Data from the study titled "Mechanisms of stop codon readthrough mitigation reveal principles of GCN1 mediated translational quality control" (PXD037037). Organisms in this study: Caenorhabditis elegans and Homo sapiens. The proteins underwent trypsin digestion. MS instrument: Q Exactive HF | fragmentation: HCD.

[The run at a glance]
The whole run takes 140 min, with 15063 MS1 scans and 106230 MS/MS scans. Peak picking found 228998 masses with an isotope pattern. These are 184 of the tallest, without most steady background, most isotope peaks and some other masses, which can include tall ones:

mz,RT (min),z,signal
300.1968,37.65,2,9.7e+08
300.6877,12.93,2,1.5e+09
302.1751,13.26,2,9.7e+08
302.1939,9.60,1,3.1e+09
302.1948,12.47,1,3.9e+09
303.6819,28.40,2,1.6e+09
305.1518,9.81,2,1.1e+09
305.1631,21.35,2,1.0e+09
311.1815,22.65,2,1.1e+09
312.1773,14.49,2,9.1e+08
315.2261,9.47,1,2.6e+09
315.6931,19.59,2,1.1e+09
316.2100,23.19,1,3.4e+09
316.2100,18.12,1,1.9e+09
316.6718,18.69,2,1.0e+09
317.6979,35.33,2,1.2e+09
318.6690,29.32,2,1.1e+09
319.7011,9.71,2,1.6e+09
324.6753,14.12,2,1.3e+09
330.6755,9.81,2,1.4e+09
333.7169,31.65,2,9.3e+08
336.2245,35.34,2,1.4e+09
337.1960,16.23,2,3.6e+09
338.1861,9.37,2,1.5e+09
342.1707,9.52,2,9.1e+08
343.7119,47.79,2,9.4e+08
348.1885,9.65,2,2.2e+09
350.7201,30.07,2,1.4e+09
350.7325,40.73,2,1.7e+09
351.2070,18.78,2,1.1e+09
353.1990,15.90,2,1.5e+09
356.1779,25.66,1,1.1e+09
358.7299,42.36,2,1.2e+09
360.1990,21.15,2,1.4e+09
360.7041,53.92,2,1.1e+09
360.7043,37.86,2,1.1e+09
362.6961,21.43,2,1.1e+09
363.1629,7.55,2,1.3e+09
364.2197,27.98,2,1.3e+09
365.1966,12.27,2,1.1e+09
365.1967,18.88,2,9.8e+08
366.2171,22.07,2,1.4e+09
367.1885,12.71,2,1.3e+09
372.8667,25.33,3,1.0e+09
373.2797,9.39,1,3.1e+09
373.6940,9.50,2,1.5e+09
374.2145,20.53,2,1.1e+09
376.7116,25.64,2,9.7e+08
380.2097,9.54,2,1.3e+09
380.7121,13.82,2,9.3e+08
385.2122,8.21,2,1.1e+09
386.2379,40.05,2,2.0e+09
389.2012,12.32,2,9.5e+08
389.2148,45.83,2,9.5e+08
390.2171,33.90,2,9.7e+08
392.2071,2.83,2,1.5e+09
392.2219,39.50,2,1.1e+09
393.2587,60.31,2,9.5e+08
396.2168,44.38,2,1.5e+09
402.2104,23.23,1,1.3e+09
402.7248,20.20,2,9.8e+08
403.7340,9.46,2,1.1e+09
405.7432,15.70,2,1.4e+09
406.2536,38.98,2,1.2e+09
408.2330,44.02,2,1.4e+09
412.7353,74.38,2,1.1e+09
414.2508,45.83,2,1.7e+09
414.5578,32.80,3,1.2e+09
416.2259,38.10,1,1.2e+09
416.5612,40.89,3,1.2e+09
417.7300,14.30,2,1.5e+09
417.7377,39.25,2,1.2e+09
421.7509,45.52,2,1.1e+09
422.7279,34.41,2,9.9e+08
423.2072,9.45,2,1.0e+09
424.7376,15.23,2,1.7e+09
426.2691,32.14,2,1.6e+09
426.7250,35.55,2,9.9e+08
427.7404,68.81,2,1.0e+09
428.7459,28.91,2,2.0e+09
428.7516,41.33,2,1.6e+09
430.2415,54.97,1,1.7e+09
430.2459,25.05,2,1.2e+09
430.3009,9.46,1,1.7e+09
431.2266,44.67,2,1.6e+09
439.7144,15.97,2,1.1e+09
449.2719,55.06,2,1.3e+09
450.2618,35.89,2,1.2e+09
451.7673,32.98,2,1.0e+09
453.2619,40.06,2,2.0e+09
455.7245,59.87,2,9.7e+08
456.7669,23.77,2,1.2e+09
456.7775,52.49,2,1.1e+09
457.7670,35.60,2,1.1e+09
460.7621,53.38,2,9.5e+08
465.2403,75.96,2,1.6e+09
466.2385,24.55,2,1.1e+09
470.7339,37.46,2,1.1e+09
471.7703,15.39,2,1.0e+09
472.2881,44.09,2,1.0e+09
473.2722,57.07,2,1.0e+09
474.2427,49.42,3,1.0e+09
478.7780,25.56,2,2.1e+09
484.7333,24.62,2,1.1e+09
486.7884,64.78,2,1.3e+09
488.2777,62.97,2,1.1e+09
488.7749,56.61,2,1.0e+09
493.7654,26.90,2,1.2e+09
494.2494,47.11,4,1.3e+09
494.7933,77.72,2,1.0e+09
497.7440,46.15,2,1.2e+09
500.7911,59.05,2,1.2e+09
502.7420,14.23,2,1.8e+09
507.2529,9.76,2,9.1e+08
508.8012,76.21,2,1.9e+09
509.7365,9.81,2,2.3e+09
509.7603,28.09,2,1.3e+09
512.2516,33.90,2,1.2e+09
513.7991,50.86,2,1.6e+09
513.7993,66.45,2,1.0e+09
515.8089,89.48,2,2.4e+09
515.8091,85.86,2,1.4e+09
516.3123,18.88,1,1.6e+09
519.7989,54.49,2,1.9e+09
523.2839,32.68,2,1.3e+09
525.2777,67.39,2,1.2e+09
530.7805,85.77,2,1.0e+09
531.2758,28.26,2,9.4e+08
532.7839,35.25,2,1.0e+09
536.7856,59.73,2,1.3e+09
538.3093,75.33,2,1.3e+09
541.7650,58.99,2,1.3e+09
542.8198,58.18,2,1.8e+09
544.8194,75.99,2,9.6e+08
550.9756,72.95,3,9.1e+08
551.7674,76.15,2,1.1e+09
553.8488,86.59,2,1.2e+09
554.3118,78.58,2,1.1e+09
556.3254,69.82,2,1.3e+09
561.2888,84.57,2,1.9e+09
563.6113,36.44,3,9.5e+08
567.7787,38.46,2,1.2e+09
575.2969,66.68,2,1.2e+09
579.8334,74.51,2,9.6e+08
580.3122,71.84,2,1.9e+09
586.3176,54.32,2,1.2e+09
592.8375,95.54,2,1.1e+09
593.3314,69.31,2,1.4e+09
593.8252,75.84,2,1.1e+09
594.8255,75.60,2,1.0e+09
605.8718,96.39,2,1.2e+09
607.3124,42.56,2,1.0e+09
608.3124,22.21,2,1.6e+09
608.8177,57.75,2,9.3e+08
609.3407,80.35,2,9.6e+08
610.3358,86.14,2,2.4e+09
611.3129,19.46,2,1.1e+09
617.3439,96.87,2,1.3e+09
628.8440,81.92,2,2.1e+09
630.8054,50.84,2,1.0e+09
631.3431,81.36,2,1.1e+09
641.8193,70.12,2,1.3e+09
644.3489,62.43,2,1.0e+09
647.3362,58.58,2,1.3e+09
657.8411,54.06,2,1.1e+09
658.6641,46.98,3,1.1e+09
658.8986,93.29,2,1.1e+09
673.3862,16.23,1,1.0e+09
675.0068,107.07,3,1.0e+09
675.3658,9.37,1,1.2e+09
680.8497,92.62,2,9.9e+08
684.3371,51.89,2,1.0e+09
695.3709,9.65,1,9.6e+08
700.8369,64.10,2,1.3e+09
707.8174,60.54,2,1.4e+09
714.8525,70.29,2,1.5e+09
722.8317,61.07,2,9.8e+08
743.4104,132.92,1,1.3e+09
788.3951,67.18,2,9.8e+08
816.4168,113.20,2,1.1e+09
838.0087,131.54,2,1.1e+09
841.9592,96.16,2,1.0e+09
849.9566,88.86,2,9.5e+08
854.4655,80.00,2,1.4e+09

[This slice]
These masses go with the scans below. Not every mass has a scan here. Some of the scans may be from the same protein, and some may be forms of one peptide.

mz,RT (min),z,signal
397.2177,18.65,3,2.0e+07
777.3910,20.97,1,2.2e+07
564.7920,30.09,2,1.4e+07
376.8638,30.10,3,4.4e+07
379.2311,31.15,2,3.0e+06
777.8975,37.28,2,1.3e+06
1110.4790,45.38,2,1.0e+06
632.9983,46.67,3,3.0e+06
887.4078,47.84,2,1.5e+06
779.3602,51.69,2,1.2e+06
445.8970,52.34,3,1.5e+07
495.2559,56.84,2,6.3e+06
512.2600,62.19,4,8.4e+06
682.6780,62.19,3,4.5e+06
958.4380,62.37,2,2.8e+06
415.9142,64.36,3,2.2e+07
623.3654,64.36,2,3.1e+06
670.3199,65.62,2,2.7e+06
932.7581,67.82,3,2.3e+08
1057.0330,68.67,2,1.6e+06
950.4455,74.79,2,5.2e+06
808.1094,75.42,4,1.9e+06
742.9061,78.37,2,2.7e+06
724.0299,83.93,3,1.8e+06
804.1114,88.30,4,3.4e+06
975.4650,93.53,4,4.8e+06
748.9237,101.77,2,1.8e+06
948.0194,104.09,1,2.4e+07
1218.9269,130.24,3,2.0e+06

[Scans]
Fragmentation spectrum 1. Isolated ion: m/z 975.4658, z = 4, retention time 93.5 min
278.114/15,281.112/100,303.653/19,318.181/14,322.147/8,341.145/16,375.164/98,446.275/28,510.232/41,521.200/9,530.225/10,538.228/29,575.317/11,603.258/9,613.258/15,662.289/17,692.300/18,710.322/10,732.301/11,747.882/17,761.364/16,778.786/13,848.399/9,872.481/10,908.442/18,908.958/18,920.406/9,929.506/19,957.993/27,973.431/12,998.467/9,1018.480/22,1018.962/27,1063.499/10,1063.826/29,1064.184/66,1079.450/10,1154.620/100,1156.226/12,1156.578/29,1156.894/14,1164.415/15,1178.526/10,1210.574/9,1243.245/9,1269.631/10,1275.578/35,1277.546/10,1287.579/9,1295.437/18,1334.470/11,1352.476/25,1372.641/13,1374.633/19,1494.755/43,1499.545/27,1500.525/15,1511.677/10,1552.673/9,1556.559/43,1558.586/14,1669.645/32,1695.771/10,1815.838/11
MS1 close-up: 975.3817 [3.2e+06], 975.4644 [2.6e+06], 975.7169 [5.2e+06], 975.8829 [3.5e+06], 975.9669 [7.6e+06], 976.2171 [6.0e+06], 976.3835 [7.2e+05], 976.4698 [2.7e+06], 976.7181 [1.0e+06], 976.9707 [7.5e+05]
Putative peptide: ATPYNYPVPVRDDGNMPD[Dehydrated]VPSHPQDPQGPSLEWLK
Estimated probability: 0.10
Alternatives: ATPYNYPVPVRD[Dehydrated]DGNMPDVPSHPQDPQGPSLEWLK - 0.10; ATPYNYPVPVRDD[Dehydrated]GNMPDVPSHPQDPQGPSLEWLK - 0.10
Protein: NADH dehydrogenase [ubiquinone] 1 alpha subcomplex subunit 3 (NDUFA3, O95167, Homo sapiens), if the peptide is right
Peak assignments (first sequence): 341.145 internal-PQD; 375.164 internal-PYN; 446.275 y3; 530.225 b5-NH3; 538.228 internal-PYNY; 575.317 y4; 662.289 internal-PSHPQD; 692.300 b6-H2O; 710.322 b6; 747.882 y13 2+; 872.481 y7; 908.442 y16 2+; 929.506 y8; 957.993 y17 2+; 998.467 y27 3+; 1154.620 y10; 1156.226 y31 3+; 1210.574 y32 3+; 1269.631 y11; 1494.755 y13

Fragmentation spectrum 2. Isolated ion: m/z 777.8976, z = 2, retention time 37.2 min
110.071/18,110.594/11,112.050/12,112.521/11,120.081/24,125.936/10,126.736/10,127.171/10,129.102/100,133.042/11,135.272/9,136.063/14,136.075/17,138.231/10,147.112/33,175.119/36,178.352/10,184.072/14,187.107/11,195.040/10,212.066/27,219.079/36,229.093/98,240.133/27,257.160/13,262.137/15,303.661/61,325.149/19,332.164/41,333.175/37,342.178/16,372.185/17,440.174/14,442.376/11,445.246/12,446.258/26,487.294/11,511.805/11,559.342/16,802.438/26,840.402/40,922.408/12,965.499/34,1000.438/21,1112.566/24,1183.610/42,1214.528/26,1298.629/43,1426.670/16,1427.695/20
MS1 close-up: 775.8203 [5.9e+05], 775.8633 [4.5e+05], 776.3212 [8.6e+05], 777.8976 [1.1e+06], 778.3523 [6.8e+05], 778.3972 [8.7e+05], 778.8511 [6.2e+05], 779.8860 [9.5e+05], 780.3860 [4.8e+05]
Putative peptide: KQDAFYK[Carboxymethyl]EQLAR
Estimated probability: 0.75
Protein: MICOS complex subunit MIC19 (CHCHD3, Q9NX63, Homo sapiens), if the peptide is right
Peak assignments: 120.081 imm. F; 136.075 imm. Y; 175.119 y1; 240.133 b2-NH3; 257.160 b2; 372.185 b3; 487.294 y4; 802.438 y6; 965.499 y7; 1112.566 y8; 1183.610 y9; 1298.629 y10; 1426.670 y11

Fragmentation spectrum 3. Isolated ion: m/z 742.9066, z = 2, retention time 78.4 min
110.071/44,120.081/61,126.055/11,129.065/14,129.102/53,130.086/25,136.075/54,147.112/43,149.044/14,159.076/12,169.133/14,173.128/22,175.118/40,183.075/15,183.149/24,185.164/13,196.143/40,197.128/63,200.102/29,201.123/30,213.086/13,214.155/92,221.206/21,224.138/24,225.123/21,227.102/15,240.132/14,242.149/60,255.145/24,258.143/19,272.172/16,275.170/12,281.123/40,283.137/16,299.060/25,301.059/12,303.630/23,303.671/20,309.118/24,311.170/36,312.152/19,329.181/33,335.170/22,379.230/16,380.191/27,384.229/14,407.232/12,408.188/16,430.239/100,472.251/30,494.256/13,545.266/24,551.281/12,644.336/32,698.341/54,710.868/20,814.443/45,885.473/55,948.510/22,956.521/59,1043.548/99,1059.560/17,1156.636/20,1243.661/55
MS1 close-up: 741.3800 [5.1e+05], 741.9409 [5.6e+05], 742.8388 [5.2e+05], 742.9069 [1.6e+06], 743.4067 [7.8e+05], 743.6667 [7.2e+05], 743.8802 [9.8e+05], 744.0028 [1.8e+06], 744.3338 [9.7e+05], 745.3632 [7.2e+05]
Putative peptide: QLSLSAAAVVDSAPR
Estimated probability: 0.99
Protein: 4-hydroxybenzoate polyprenyltransferase, mitochondrial (COQ2, Q96H96, Homo sapiens)
Peak assignments: 159.076 internal-SA; 173.128 internal-LS-CO; 175.118 y1; 201.123 internal-LS; 214.155 a2; 224.138 b2-H2O; 225.123 b2-NH3; 242.149 b2; 255.145 y2-NH3; 272.172 y2; 311.170 b3-H2O; 312.152 b3-NH3; 329.181 b3; 430.239 y4; 545.266 y5; 644.336 y6; 814.443 y8; 885.473 y9; 956.521 y10; 1043.548 y11; 1156.636 y12; 1243.661 y13

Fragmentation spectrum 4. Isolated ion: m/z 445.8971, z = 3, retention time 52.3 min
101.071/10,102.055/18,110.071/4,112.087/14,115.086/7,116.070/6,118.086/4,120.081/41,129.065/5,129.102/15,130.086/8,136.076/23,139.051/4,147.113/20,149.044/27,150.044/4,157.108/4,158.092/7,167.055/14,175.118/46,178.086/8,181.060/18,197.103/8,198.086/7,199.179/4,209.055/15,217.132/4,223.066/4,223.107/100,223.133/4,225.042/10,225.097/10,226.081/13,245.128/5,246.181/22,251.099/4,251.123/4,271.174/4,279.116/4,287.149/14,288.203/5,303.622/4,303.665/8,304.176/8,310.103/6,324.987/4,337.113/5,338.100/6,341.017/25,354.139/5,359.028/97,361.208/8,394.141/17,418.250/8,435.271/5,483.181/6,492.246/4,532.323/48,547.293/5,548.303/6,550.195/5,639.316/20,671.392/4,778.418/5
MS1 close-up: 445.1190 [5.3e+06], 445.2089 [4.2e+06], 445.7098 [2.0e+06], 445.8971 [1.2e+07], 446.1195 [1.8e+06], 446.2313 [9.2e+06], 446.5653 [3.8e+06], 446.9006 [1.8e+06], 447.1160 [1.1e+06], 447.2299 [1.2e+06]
Putative peptide: QNEEFRPFIR
Estimated probability: 0.99
Protein: Protein RER1 (RER1, O15258, Homo sapiens)
Peak assignments: 101.071 a1; 102.055 imm. E; 112.087 imm. R-NH3; 120.081 imm. F; 157.108 y1-H2O; 158.092 y1-NH3; 175.118 y1; 225.097 b2-H2O; 226.081 b2-NH3; 271.174 y2-NH3; 288.203 y2; 354.139 b3-H2O; 418.250 y6 2+; 435.271 y3; 483.181 b4-H2O; 532.323 y4; 547.293 y8 2+; 671.392 y5-NH3

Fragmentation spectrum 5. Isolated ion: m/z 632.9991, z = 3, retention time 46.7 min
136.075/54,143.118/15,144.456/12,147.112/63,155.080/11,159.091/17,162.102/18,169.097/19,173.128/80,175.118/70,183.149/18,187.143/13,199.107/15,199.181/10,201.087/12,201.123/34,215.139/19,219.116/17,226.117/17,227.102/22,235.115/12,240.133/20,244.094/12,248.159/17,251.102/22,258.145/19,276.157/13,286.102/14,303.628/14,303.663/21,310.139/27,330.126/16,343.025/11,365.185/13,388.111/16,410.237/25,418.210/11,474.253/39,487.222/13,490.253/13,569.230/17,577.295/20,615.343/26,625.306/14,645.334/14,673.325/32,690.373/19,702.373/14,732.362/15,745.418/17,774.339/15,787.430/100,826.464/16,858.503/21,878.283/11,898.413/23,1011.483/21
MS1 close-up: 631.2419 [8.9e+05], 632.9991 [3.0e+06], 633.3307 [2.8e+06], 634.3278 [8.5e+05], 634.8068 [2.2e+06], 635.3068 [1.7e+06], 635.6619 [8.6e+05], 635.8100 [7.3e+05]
Putative peptide: SLTEGHC[Carbamidomethyl]LIVPLQHHR
Estimated probability: 0.99
Protein: CWF19-like protein 2 (CWF19L2, Q2TBE0, Homo sapiens)
Peak assignments: 173.128 a2; 175.118 y1; 201.123 b2; 577.295 y4; 625.306 b6; 690.373 y5; 787.430 y6; 898.413 b8; 1011.483 b9

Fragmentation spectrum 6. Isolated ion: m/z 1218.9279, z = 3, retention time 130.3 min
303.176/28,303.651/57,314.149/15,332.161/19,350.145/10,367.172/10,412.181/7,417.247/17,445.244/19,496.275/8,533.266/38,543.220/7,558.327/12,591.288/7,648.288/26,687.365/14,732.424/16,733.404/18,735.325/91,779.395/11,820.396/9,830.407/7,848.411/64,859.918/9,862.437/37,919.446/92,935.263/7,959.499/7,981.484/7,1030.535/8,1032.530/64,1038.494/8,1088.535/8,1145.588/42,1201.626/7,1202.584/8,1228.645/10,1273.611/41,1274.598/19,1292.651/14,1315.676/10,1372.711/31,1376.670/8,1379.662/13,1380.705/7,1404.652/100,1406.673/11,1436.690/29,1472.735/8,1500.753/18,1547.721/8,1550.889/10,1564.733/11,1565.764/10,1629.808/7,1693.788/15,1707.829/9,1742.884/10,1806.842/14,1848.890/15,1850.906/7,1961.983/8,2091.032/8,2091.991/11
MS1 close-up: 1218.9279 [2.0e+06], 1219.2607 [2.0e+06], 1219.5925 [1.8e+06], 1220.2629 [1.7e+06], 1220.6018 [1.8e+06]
Putative peptide: SAAHPGLVEPADGAMPSFLLEQGSM[Oxidation]ILALSDTEQR
Estimated probability: 0.99
Protein: Mitochondrial potassium channel (CCDC51, Q96ER9, Homo sapiens)
Peak assignments: 303.176 y2; 314.149 internal-PSF-H2O; 332.161 internal-PSF; 367.172 b4; 412.181 internal-PADGA; 445.244 internal-PSFL; 496.275 internal-PGLVE; 533.266 y4; 543.220 internal-PADGAM; 558.327 internal-PSFLL; 648.288 y5; 687.365 internal-PSFLLE; 733.404 b8; 735.325 y6; 830.407 y7-H2O; 848.411 y7; 862.437 b9; 919.446 y8; 959.499 b10; 981.484 b20 2+; 1030.535 b11; 1032.530 y9; 1202.584 b13; 1228.645 y11-CH4SO; 1273.611 b14; 1292.651 y11; 1315.676 y12-CH4SO; 1372.711 y13-CH4SO; 1379.662 y12; 1404.652 b15; 1436.690 y13; 1500.753 y14-CH4SO; 1547.721 y14-NH3; 1564.733 y14; 1629.808 y15-CH4SO; 1693.788 y15; 1742.884 y16-CH4SO; 1848.890 b19; 1961.983 b20; 2091.032 b21

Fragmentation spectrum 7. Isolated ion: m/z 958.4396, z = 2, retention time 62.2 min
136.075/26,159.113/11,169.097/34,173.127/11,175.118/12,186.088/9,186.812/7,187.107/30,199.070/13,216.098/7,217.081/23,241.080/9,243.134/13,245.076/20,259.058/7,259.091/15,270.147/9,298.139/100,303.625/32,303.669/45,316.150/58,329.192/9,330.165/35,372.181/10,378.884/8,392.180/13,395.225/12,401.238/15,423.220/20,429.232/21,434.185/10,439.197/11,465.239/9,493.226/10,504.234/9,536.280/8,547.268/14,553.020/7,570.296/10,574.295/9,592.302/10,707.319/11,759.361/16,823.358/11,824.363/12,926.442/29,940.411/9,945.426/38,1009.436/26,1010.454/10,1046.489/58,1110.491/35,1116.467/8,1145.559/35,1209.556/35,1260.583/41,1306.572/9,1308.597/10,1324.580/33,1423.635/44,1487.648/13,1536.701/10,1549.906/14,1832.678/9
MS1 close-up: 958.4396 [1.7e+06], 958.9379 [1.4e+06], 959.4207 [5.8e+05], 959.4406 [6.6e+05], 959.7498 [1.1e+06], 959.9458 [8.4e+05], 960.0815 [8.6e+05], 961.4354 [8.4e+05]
Putative peptide: VSELYDVTWEEM[Oxidation]RDK
Estimated probability: 0.99
Protein: ER membrane protein complex subunit 2 (EMC2, Q15006, Homo sapiens)
Peak assignments: 136.075 imm. Y; 159.113 a2; 169.097 b2-H2O; 187.107 b2; 298.139 b3-H2O; 316.150 b3; 330.165 internal-SEL; 392.180 internal-LYD; 401.238 a4; 429.232 b4; 493.226 internal-SELY; 547.268 y4-H2O; 574.295 b5-H2O; 592.302 b5; 707.319 b6; 759.361 y6-CH4SO; 823.358 y6; 926.442 parent-CH4SO 2+; 1009.436 y7; 1046.489 y8-CH4SO; 1110.491 y8; 1145.559 y9-CH4SO; 1209.556 y9; 1260.583 y10-CH4SO; 1306.572 y10-H2O; 1324.580 y10; 1487.648 y11

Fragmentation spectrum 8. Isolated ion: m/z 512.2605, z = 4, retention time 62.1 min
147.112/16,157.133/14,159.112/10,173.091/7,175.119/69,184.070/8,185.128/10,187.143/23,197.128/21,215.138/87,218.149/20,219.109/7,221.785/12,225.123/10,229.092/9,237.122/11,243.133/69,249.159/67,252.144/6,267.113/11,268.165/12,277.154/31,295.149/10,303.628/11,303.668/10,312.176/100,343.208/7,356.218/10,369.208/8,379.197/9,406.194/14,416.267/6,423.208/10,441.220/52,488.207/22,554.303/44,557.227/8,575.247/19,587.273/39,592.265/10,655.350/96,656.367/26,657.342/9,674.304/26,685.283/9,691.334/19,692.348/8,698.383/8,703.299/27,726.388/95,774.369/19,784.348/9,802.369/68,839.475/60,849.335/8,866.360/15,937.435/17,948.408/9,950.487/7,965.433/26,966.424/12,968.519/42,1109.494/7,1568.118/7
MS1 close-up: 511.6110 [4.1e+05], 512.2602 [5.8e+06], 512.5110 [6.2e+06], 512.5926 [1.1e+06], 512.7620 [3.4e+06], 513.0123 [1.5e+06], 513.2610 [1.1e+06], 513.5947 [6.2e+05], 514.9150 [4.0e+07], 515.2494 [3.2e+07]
Putative peptide: VSREDSQYLELATLEHR
Estimated probability: 0.99
Protein: Mitochondrial potassium channel (CCDC51, Q96ER9, Homo sapiens)
Peak assignments: 157.133 internal-LA-CO; 159.112 a2; 173.091 internal-AT; 175.119 y1; 185.128 internal-LA; 187.143 internal-TL-CO; 197.128 internal-TL-H2O; 215.138 internal-TL; 225.123 internal-LE-H2O; 243.133 internal-LE; 249.159 internal-YL-CO; 277.154 internal-YL; 295.149 y2-NH3; 312.176 y2; 343.208 b3; 356.218 internal-LEL; 406.194 internal-YLE; 423.208 y3-H2O; 441.220 y3; 488.207 internal-SRED; 554.303 y4; 587.273 b5; 655.350 y5; 674.304 b6; 726.388 y6; 774.369 a7; 784.348 b7-H2O; 802.369 b7; 839.475 y7; 937.435 a8; 948.408 b8-NH3; 965.433 b8; 968.519 y8

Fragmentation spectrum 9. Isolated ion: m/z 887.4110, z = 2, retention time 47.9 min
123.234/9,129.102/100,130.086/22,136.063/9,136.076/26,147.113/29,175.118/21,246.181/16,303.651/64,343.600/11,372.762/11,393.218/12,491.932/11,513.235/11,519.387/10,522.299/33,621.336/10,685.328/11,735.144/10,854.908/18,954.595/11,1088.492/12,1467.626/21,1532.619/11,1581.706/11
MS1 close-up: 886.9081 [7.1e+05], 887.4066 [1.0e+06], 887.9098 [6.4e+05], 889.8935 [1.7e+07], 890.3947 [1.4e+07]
Putative peptide: KLEEEEQAMYEM[Oxidation]VK at M+1
Estimated probability: 0.85
Protein: LEM domain-containing protein 2 (LEMD2, Q8NC56, Homo sapiens)
Peak assignments: 129.102 y1-H2O; 130.086 y1-NH3; 136.076 imm. Y; 147.113 y1; 246.181 y2; 393.218 y3; 685.328 y5; 854.908 parent-CH4SO 2+; 1088.492 b9; 1467.626 y12-CH4SO

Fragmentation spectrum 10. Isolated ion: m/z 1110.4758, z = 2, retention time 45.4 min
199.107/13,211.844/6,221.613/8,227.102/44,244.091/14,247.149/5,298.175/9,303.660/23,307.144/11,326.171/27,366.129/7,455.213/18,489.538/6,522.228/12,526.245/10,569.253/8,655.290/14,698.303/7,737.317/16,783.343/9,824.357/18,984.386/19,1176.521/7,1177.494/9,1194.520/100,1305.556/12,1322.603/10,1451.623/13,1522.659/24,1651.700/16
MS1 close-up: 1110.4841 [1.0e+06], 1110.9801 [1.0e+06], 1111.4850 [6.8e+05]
Putative peptide: NEPEVEAEQPLC[Carbamidomethyl]SSQSQC[Carbamidomethyl]K
Estimated probability: 0.99
Protein: Gem-associated protein 5 (GEMIN5, Q8TEQ6, Homo sapiens)
Peak assignments: 199.107 internal-EP-CO; 227.102 internal-EP; 244.091 b2; 307.144 y2; 326.171 internal-PEV; 455.213 internal-EPEV; 522.228 y4; 569.253 b5; 655.290 internal-PEVEAE; 698.303 b6; 737.317 y6; 824.357 y7; 984.386 y8; 1176.521 y10-H2O; 1177.494 y10-NH3; 1194.520 y10; 1305.556 y11-NH3; 1322.603 y11; 1451.623 y12; 1522.659 y13; 1651.700 y14

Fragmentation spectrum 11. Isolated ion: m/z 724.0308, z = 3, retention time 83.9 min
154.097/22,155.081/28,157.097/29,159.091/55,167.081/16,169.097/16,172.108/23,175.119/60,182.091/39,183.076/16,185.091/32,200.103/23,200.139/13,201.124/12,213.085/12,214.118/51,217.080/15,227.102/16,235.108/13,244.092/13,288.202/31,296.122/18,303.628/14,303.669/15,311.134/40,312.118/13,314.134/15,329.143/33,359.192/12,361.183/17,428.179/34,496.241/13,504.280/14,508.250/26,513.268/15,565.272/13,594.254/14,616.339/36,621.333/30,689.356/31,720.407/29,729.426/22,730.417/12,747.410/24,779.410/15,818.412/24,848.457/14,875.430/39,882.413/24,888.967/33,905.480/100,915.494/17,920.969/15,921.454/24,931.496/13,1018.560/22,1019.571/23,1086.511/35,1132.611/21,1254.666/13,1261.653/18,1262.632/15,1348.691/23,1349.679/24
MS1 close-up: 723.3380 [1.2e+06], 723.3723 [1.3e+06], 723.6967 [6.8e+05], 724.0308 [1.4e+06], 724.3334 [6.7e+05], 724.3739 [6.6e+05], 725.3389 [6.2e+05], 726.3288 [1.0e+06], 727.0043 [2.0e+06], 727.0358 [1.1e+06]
Putative peptide: QAEPADM[Oxidation]RPEIWIAQELR at M+1
Estimated probability: 0.90
Alternatives: QAEPADMRPEIW[Oxidation]IAQELR at M+1 - 0.10
Protein: Bcl-2-like protein 11 (BCL2L11, O43521, Homo sapiens)
Peak assignments (first sequence): 159.091 imm. W; 172.108 a2; 175.119 y1; 182.091 b2-H2O; 183.076 b2-NH3; 200.103 b2; 288.202 y2; 311.134 b3-H2O; 312.118 b3-NH3; 329.143 b3; 594.254 b6-H2O; 616.339 y5; 729.426 y6; 747.410 y12-CH4SO 2+; 779.410 y12 2+; 888.967 y15-CH4SO 2+; 915.494 y7; 920.969 y15 2+; 1254.666 y10

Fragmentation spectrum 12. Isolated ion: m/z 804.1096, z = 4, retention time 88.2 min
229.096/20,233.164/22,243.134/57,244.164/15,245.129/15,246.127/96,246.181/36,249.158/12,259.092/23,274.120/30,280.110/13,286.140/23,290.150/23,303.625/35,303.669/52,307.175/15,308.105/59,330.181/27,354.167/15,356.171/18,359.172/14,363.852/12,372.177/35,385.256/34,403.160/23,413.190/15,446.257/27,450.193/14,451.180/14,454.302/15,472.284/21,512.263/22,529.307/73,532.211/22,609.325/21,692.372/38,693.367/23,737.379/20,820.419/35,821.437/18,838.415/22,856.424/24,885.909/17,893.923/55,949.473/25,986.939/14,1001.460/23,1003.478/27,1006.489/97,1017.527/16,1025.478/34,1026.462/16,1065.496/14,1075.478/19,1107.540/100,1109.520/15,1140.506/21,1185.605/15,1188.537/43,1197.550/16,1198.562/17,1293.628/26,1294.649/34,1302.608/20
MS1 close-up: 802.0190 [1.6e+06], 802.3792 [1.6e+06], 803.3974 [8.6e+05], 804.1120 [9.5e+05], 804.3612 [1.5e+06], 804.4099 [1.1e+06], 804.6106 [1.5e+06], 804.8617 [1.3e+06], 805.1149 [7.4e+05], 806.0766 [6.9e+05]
Putative peptide: AAFC[Carbamidomethyl]LEELM[Oxidation]MTNPHNHLYC[Carbamidomethyl]QQYAEVK
Estimated probability: 0.45
Alternatives: AAFC[Carbamidomethyl]LEELMM[Oxidation]TNPHNHLYC[Carbamidomethyl]QQYAEVK - 0.45
Protein: ER membrane protein complex subunit 2 (EMC2, Q15006, Homo sapiens)
Peak assignments (first sequence): 246.181 y2; 290.150 b3; 446.257 y4; 609.325 y5; 737.379 y6; 893.923 y14 2+; 1001.460 y16 2+; 1025.478 y8; 1140.506 y18 2+; 1188.537 y9

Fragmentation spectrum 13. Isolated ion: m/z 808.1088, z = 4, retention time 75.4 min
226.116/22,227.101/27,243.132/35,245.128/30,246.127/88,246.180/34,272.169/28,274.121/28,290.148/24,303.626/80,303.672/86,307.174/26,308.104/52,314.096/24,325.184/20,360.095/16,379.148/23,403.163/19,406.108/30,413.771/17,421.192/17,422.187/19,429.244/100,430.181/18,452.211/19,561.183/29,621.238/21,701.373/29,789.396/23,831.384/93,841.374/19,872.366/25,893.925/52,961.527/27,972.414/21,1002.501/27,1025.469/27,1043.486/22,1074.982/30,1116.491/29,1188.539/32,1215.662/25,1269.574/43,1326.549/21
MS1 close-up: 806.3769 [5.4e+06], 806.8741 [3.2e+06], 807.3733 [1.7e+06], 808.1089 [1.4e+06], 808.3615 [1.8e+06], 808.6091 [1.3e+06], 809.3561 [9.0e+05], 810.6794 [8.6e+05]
Putative peptide: AAFC[Carbamidomethyl]LEELM[Oxidation]M[Oxidation]TNPHNHLYC[Carbamidomethyl]QQYAEVK
Estimated probability: 0.90
Protein: ER membrane protein complex subunit 2 (EMC2, Q15006, Homo sapiens)
Peak assignments: 246.180 y2; 290.148 b3; 893.925 y14 2+; 1025.469 y8; 1074.982 y17 2+; 1188.539 y9; 1269.574 y20 2+

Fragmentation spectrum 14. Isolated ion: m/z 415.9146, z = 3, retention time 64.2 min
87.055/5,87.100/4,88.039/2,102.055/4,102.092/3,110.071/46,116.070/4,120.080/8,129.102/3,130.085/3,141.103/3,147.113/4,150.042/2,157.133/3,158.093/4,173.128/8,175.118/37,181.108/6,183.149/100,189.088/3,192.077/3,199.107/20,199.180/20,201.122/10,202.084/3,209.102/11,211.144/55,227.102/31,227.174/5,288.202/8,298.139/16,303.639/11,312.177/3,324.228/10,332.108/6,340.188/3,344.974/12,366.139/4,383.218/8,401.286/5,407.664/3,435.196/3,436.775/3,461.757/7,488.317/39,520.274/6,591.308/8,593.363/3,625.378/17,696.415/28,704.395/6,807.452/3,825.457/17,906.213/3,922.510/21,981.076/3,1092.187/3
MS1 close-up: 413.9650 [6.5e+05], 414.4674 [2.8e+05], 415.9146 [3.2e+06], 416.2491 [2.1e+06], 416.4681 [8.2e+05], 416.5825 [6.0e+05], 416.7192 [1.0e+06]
Putative peptide: PLLPEAHSLIR
Estimated probability: 0.99
Protein: Gem-associated protein 2 (GEMIN2, O14893, Homo sapiens)
Peak assignments: 102.055 imm. E; 110.071 imm. H; 158.093 y1-NH3; 173.128 internal-SL-CO; 175.118 y1; 181.108 internal-AH-CO; 183.149 a2; 199.107 internal-PE-CO; 199.180 internal-LL-CO; 201.122 internal-SL; 209.102 internal-AH; 211.144 b2; 227.102 internal-PE; 227.174 internal-LL; 288.202 y2; 298.139 internal-PEA; 324.228 b3; 340.188 internal-LPE; 401.286 y3; 435.196 internal-PEAH; 461.757 y8 2+; 488.317 y4; 625.378 y5; 696.415 y6; 807.452 y7-H2O; 825.457 y7; 922.510 y8

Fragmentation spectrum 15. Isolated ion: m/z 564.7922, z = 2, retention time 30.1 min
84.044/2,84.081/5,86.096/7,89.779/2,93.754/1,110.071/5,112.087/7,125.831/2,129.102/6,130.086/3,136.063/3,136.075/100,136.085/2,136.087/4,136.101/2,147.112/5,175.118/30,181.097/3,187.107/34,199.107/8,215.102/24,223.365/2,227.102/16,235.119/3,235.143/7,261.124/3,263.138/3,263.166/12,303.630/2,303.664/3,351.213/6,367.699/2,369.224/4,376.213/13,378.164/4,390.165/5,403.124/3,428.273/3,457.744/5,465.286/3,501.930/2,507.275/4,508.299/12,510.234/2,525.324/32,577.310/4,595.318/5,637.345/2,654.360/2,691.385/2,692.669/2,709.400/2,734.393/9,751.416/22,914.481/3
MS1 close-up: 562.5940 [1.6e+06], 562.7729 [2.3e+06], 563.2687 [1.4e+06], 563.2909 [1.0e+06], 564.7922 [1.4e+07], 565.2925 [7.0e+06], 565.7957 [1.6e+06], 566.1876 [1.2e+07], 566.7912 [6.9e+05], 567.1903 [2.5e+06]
Putative peptide: DVYPEPPRR
Estimated probability: 0.99
Protein: NADH dehydrogenase [ubiquinone] 1 beta subcomplex subunit 10 (NDUFB10, O96000, Homo sapiens)
Peak assignments: 84.044 imm. E-H2O; 112.087 imm. R-NH3; 136.075 imm. Y; 175.118 y1; 187.107 a2; 199.107 internal-PE-CO; 215.102 b2; 227.102 internal-PE; 235.143 internal-VY-CO; 261.124 internal-YP; 263.138 internal-VY; 263.166 y4 2+; 351.213 internal-PPR; 367.699 y6-NH3 2+; 376.213 y6 2+; 378.164 b3; 390.165 internal-YPE; 428.273 y3; 457.744 y7 2+; 507.275 y8 2+; 508.299 y4-NH3; 525.324 y4; 577.310 internal-PEPPR; 637.345 y5-NH3; 654.360 y5; 734.393 y6-NH3; 751.416 y6; 914.481 y7

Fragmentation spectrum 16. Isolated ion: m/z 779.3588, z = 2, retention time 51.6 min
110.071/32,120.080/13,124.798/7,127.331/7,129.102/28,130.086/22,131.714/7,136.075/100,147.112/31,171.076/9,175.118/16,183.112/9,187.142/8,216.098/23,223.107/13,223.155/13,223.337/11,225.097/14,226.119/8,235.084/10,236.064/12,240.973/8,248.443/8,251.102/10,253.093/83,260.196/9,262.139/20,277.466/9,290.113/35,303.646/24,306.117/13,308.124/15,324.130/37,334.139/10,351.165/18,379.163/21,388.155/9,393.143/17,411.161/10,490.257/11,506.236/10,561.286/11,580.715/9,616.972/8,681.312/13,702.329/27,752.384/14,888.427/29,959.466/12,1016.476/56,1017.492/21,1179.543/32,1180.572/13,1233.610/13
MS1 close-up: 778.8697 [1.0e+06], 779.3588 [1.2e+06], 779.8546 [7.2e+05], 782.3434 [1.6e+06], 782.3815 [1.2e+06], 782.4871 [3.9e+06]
Putative peptide: YSGAYGASVSD[Dehydrated]EELK
Estimated probability: 0.60
Alternatives: YSGAYGASVS[Dehydrated]DEELK - 0.10; YSGAYGASVSDE[Dehydrated]ELK - 0.05; YSGAYGASVSDEE[Dehydrated]LK - 0.05
Protein: MICOS complex subunit MIC19 (CHCHD3, Q9NX63, Homo sapiens)
Peak assignments (first sequence): 129.102 y1-H2O; 130.086 y1-NH3; 136.075 imm. Y; 147.112 y1; 216.098 internal-SGA; 223.107 a2; 251.102 b2; 260.196 y2; 290.113 b3-H2O; 308.124 b3; 351.165 a4; 379.163 b4; 702.329 y6; 888.427 y8; 959.466 y9; 1016.476 y10; 1179.543 y11

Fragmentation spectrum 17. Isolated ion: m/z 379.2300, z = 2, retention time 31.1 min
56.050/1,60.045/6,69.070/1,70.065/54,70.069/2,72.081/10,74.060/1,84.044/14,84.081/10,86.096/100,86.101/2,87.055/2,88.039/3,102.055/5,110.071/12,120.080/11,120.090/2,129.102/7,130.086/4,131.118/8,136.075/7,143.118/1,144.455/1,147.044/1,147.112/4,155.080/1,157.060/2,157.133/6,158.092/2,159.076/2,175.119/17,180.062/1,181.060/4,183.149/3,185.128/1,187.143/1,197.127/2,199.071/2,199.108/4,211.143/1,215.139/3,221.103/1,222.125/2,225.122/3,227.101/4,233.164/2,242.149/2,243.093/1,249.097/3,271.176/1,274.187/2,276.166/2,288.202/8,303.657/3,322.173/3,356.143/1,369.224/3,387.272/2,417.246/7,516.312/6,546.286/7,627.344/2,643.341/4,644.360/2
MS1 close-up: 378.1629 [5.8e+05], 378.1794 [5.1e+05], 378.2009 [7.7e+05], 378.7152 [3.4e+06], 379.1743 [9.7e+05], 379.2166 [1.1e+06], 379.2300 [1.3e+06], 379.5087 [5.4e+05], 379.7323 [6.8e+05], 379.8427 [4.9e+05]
Putative peptide: IAGEVLR
Estimated probability: 0.95
Protein: GPR180/TMEM145 transmembrane domain-containing protein (CELE_T04F8.2, Q22162, Caenorhabditis elegans)
Peak assignments: 72.081 imm. V; 84.044 imm. E-H2O; 86.096 imm. L/I; 102.055 imm. E; 157.133 a2; 158.092 y1-NH3; 175.119 y1; 185.128 b2; 242.149 b3; 271.176 y2-NH3; 288.202 y2; 387.272 y3; 516.312 y4; 627.344 y6-NH3

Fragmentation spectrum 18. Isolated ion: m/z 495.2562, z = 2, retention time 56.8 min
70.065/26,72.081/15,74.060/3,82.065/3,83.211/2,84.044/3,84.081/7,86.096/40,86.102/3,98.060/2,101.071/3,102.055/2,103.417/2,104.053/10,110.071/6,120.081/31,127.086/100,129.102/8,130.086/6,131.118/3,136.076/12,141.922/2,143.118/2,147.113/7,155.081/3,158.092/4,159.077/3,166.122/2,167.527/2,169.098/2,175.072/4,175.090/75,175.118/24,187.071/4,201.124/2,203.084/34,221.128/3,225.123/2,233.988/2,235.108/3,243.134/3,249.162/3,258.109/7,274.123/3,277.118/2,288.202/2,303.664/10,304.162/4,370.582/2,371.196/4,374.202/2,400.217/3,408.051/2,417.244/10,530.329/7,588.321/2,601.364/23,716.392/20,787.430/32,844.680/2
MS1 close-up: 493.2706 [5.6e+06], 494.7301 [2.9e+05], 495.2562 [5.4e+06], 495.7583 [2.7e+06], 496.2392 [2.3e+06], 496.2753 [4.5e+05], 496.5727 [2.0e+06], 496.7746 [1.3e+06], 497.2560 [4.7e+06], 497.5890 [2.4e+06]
Putative peptide: AMADALLER
Estimated probability: 0.99
Protein: Serine hydroxymethyltransferase, mitochondrial (SHMT2, P34897, Homo sapiens)
Peak assignments: 84.044 imm. E-H2O; 86.096 imm. L/I; 102.055 imm. E; 104.053 imm. M; 158.092 y1-NH3; 159.077 internal-AD-CO; 175.090 a2; 175.118 y1; 187.071 internal-AD; 203.084 b2; 225.123 internal-LE-H2O; 243.134 internal-LE; 258.109 internal-ADA; 274.123 b3; 304.162 y2; 400.217 y3-NH3; 417.244 y3; 530.329 y4; 601.364 y5; 716.392 y6; 787.430 y7

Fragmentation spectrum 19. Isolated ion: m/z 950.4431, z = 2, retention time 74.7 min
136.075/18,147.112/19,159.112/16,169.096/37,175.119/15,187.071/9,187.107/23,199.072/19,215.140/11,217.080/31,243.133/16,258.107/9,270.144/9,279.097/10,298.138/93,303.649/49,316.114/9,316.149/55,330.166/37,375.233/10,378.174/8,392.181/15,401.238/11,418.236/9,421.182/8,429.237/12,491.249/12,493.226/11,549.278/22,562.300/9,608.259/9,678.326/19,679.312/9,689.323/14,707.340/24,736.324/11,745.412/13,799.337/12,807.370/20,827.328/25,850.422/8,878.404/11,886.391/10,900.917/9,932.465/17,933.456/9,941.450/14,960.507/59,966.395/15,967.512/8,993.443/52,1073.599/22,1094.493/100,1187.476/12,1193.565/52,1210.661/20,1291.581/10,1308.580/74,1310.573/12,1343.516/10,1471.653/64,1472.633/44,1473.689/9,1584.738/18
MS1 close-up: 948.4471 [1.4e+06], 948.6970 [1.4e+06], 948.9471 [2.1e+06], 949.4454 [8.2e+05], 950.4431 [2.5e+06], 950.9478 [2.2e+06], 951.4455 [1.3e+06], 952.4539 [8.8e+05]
Compared with scan 7, the neutral mass is about 15.99 Da lighter. Recurring here: scan 7's b2, b3 and b4. Shifted by that mass: that scan's y6 to 807.370, y7 to 993.443, y8 to 1094.493, y9 to 1193.565, y10 to 1308.580.
Putative peptide: VSELYDVTWEEMRDK
Estimated probability: 0.99
Protein: ER membrane protein complex subunit 2 (EMC2, Q15006, Homo sapiens)
Peak assignments: 136.075 imm. Y; 147.112 y1; 159.112 a2; 169.096 b2-H2O; 187.107 b2; 199.072 internal-SE-H2O; 215.140 internal-EL-CO; 217.080 internal-SE; 243.133 internal-EL; 279.097 internal-YD; 298.138 b3-H2O; 316.149 b3; 330.166 internal-SEL; 392.181 internal-LYD; 401.238 a4; 418.236 y3; 429.237 b4; 491.249 internal-LYDV; 493.226 internal-SELY; 549.278 y4; 678.326 y5; 689.323 b6-H2O; 736.324 y11 2+; 807.370 y6; 900.917 y14 2+; 941.450 parent-H2O 2+; 993.443 y7; 1094.493 y8; 1193.565 y9; 1291.581 y10-NH3; 1308.580 y10; 1471.653 y11; 1584.738 y12

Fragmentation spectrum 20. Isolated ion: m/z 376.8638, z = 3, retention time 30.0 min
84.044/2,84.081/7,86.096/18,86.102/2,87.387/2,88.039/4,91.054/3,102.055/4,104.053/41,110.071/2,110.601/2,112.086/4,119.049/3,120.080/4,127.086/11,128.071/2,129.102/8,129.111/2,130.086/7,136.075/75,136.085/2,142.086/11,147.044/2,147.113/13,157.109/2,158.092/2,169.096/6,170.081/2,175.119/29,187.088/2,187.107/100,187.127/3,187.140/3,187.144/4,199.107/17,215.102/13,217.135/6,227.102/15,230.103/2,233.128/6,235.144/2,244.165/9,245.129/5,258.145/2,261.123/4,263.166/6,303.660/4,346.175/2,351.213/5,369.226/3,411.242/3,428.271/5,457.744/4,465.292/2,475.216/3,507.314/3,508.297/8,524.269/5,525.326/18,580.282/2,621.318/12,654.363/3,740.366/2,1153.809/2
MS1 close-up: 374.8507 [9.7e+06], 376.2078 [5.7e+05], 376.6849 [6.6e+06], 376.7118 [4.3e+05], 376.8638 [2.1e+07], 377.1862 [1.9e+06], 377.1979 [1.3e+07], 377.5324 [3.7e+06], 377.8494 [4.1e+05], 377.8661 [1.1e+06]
Same neutral mass as scan 15, in a different charge state and at about the same time. Shared peaks include that scan's b2, y1, y3, y4, y4 2+, y5 and y7 2+.
Putative peptide: DVYPEPPRR
Estimated probability: 0.99
Protein: NADH dehydrogenase [ubiquinone] 1 beta subcomplex subunit 10 (NDUFB10, O96000, Homo sapiens)
Peak assignments: 84.044 imm. E-H2O; 88.039 a1; 102.055 imm. E; 112.086 imm. R-NH3; 136.075 imm. Y; 157.109 y1-H2O; 158.092 y1-NH3; 175.119 y1; 187.107 a2; 199.107 internal-PE-CO; 215.102 b2; 227.102 internal-PE; 233.128 internal-YP-CO; 261.123 internal-YP; 263.166 y4 2+; 351.213 internal-PPR; 411.242 y3-NH3; 428.271 y3; 457.744 y7 2+; 475.216 b4; 507.314 y4-H2O; 508.297 y4-NH3; 525.326 y4; 654.363 y5

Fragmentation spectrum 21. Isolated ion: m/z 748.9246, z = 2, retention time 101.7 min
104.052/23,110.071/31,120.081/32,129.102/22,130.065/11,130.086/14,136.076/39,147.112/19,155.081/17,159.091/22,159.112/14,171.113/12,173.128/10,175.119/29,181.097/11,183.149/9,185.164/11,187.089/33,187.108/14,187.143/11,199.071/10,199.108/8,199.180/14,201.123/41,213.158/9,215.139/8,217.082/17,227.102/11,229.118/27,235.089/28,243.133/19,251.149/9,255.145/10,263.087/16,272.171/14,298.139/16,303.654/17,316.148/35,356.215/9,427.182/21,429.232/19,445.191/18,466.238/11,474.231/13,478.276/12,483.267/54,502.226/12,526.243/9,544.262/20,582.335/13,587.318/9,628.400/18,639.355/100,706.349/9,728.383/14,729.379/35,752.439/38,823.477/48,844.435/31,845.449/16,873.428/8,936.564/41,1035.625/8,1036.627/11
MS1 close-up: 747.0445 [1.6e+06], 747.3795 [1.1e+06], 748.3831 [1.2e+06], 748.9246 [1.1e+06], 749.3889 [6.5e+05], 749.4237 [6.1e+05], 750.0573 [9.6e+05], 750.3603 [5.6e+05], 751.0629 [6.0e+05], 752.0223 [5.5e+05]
Putative peptide: LSDSRIALKSGYGK at M+2
Estimated probability: 0.90
Protein: Protein FRG1 (FRG1, Q14331, Homo sapiens)
Peak assignments: 129.102 y1-H2O; 130.086 y1-NH3; 136.076 imm. Y; 147.112 y1; 173.128 a2; 187.108 y2-NH3; 201.123 b2; 298.139 b3-H2O; 316.148 b3; 639.355 y6; 752.439 y7; 823.477 y8; 936.564 y9

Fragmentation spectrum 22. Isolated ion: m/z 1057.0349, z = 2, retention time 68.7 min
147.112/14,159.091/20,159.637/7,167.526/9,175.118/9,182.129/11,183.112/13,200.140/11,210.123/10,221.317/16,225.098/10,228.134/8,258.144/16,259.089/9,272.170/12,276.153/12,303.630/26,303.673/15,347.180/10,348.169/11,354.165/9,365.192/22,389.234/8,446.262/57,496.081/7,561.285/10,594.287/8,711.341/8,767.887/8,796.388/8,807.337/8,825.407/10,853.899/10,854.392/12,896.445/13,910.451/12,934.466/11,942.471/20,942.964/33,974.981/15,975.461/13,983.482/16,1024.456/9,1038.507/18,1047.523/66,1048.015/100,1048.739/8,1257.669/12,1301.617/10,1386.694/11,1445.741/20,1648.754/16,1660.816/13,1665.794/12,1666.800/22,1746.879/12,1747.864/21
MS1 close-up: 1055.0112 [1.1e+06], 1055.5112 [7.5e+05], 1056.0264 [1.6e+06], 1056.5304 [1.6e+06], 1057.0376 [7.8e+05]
Putative peptide: QVHSC[Carbamidomethyl]LEGLREQLDGLEK at M+2
Estimated probability: 0.90
Protein: Mitochondrial potassium channel (CCDC51, Q96ER9, Homo sapiens)
Peak assignments: 147.112 y1; 200.140 a2; 210.123 b2-H2O; 228.134 b2; 258.144 y2-H2O; 276.153 y2; 347.180 b3-H2O; 348.169 b3-NH3; 365.192 b3; 389.234 y3; 446.262 y4; 561.285 y5; 854.392 b7; 942.471 y16 2+; 983.482 y17-NH3 2+; 1047.523 parent-NH3 2+; 1048.015 parent-NH3 2+ 13C; 1257.669 y11; 1648.754 b14-NH3; 1665.794 b14; 1666.800 b14 13C; 1746.879 y15

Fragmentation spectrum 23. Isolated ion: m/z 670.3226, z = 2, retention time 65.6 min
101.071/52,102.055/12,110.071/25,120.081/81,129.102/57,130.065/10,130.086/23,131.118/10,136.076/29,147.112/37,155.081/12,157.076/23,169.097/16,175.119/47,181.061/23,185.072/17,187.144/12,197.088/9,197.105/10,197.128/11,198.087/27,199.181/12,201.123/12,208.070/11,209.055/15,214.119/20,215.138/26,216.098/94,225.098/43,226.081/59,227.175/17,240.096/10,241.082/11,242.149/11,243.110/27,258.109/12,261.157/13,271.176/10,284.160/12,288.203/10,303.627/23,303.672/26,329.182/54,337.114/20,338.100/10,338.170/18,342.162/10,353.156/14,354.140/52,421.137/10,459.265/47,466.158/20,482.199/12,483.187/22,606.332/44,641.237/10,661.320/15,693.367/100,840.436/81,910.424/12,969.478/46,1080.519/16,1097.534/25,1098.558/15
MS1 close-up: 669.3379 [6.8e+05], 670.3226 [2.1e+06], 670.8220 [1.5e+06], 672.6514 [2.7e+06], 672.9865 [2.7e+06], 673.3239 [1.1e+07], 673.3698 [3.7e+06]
Putative peptide: QNQEFSFGNLR
Estimated probability: 0.99
Protein: CWF19-like protein 2 (CWF19L2, Q2TBE0, Homo sapiens)
Peak assignments: 101.071 a1; 102.055 imm. E; 120.081 imm. F; 175.119 y1; 225.098 b2-H2O; 226.081 b2-NH3; 240.096 internal-QE-H2O; 243.110 b2; 258.109 internal-QE; 271.176 y2-NH3; 288.203 y2; 303.672 y5 2+; 353.156 b3-H2O; 354.140 b3-NH3; 459.265 y4; 482.199 b4-H2O; 483.187 b4-NH3; 606.332 y5; 661.320 parent-H2O 2+; 693.367 y6; 840.436 y7; 969.478 y8; 1080.519 y9-NH3; 1097.534 y9

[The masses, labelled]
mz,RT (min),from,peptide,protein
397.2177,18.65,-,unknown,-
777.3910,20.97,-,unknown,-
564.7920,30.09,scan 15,DVYPEPPRR,NDUFB10
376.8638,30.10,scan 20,DVYPEPPRR,NDUFB10
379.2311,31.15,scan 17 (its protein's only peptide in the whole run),IAGEVLR,GPR180/TMEM145 transmembrane domain-containing protein (Q22162) (rests on one peptide)
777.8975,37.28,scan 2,KQDAFYK[Carboxymethyl]EQLAR (uncertain),"CHCHD3, if the peptide is right"
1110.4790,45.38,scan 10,NEPEVEAEQPLC[Carbamidomethyl]SSQSQC[Carbamidomethyl]K,GEMIN5
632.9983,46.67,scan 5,SLTEGHC[Carbamidomethyl]LIVPLQHHR,CWF19L2
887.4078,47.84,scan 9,KLEEEEQAMYEM[Oxidation]VK at M+1,LEMD2
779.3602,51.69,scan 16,YSGAYGASVSD[Dehydrated]EELK (site uncertain),CHCHD3
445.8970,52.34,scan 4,QNEEFRPFIR,RER1
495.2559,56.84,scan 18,AMADALLER,SHMT2
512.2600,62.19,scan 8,VSREDSQYLELATLEHR,CCDC51
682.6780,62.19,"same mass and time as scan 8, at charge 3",VSREDSQYLELATLEHR,CCDC51
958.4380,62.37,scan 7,VSELYDVTWEEM[Oxidation]RDK,EMC2
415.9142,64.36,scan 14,PLLPEAHSLIR,GEMIN2
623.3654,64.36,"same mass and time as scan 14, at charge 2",PLLPEAHSLIR,GEMIN2
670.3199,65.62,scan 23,QNQEFSFGNLR,CWF19L2
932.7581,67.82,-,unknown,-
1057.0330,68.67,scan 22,QVHSC[Carbamidomethyl]LEGLREQLDGLEK at M+2,CCDC51
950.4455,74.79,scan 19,VSELYDVTWEEMRDK,EMC2
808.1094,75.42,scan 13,AAFC[Carbamidomethyl]LEELM[Oxidation]M[Oxidation]TNPHNHLYC[Carbamidomethyl]QQYAEVK,EMC2
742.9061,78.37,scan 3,QLSLSAAAVVDSAPR,COQ2
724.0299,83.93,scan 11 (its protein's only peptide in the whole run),QAEPADM[Oxidation]RPEIWIAQELR at M+1 (site uncertain),BCL2L11 (rests on one peptide)
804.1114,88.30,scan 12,AAFC[Carbamidomethyl]LEELM[Oxidation]MTNPHNHLYC[Carbamidomethyl]QQYAEVK (site uncertain),EMC2
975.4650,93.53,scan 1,ATPYNYPVPVRDDGNMPD[Dehydrated]VPSHPQDPQGPSLEWLK (only a guess),"NDUFA3, if the peptide is right"
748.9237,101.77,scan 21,LSDSRIALKSGYGK at M+2,FRG1
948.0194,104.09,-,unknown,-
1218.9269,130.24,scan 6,SAAHPGLVEPADGAMPSFLLEQGSM[Oxidation]ILALSDTEQR,CCDC51

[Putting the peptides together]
- Scans 5 and 23: 2 peptides of CWF19-like protein 2 (CWF19L2, Q2TBE0, Homo sapiens). These scans cover residues 355-365 and 705-720 of its 894 residues.
- Scans 6, 8 and 22: 3 peptides of Mitochondrial potassium channel (CCDC51, Q96ER9, Homo sapiens). These scans cover residues 140-156, 312-329 and 343-377 of its 411 residues.
- Scans 7, 12, 13 and 19: 2 peptides of ER membrane protein complex subunit 2 (EMC2, Q15006, Homo sapiens). These scans cover residues 4-18 and 174-199 of its 297 residues.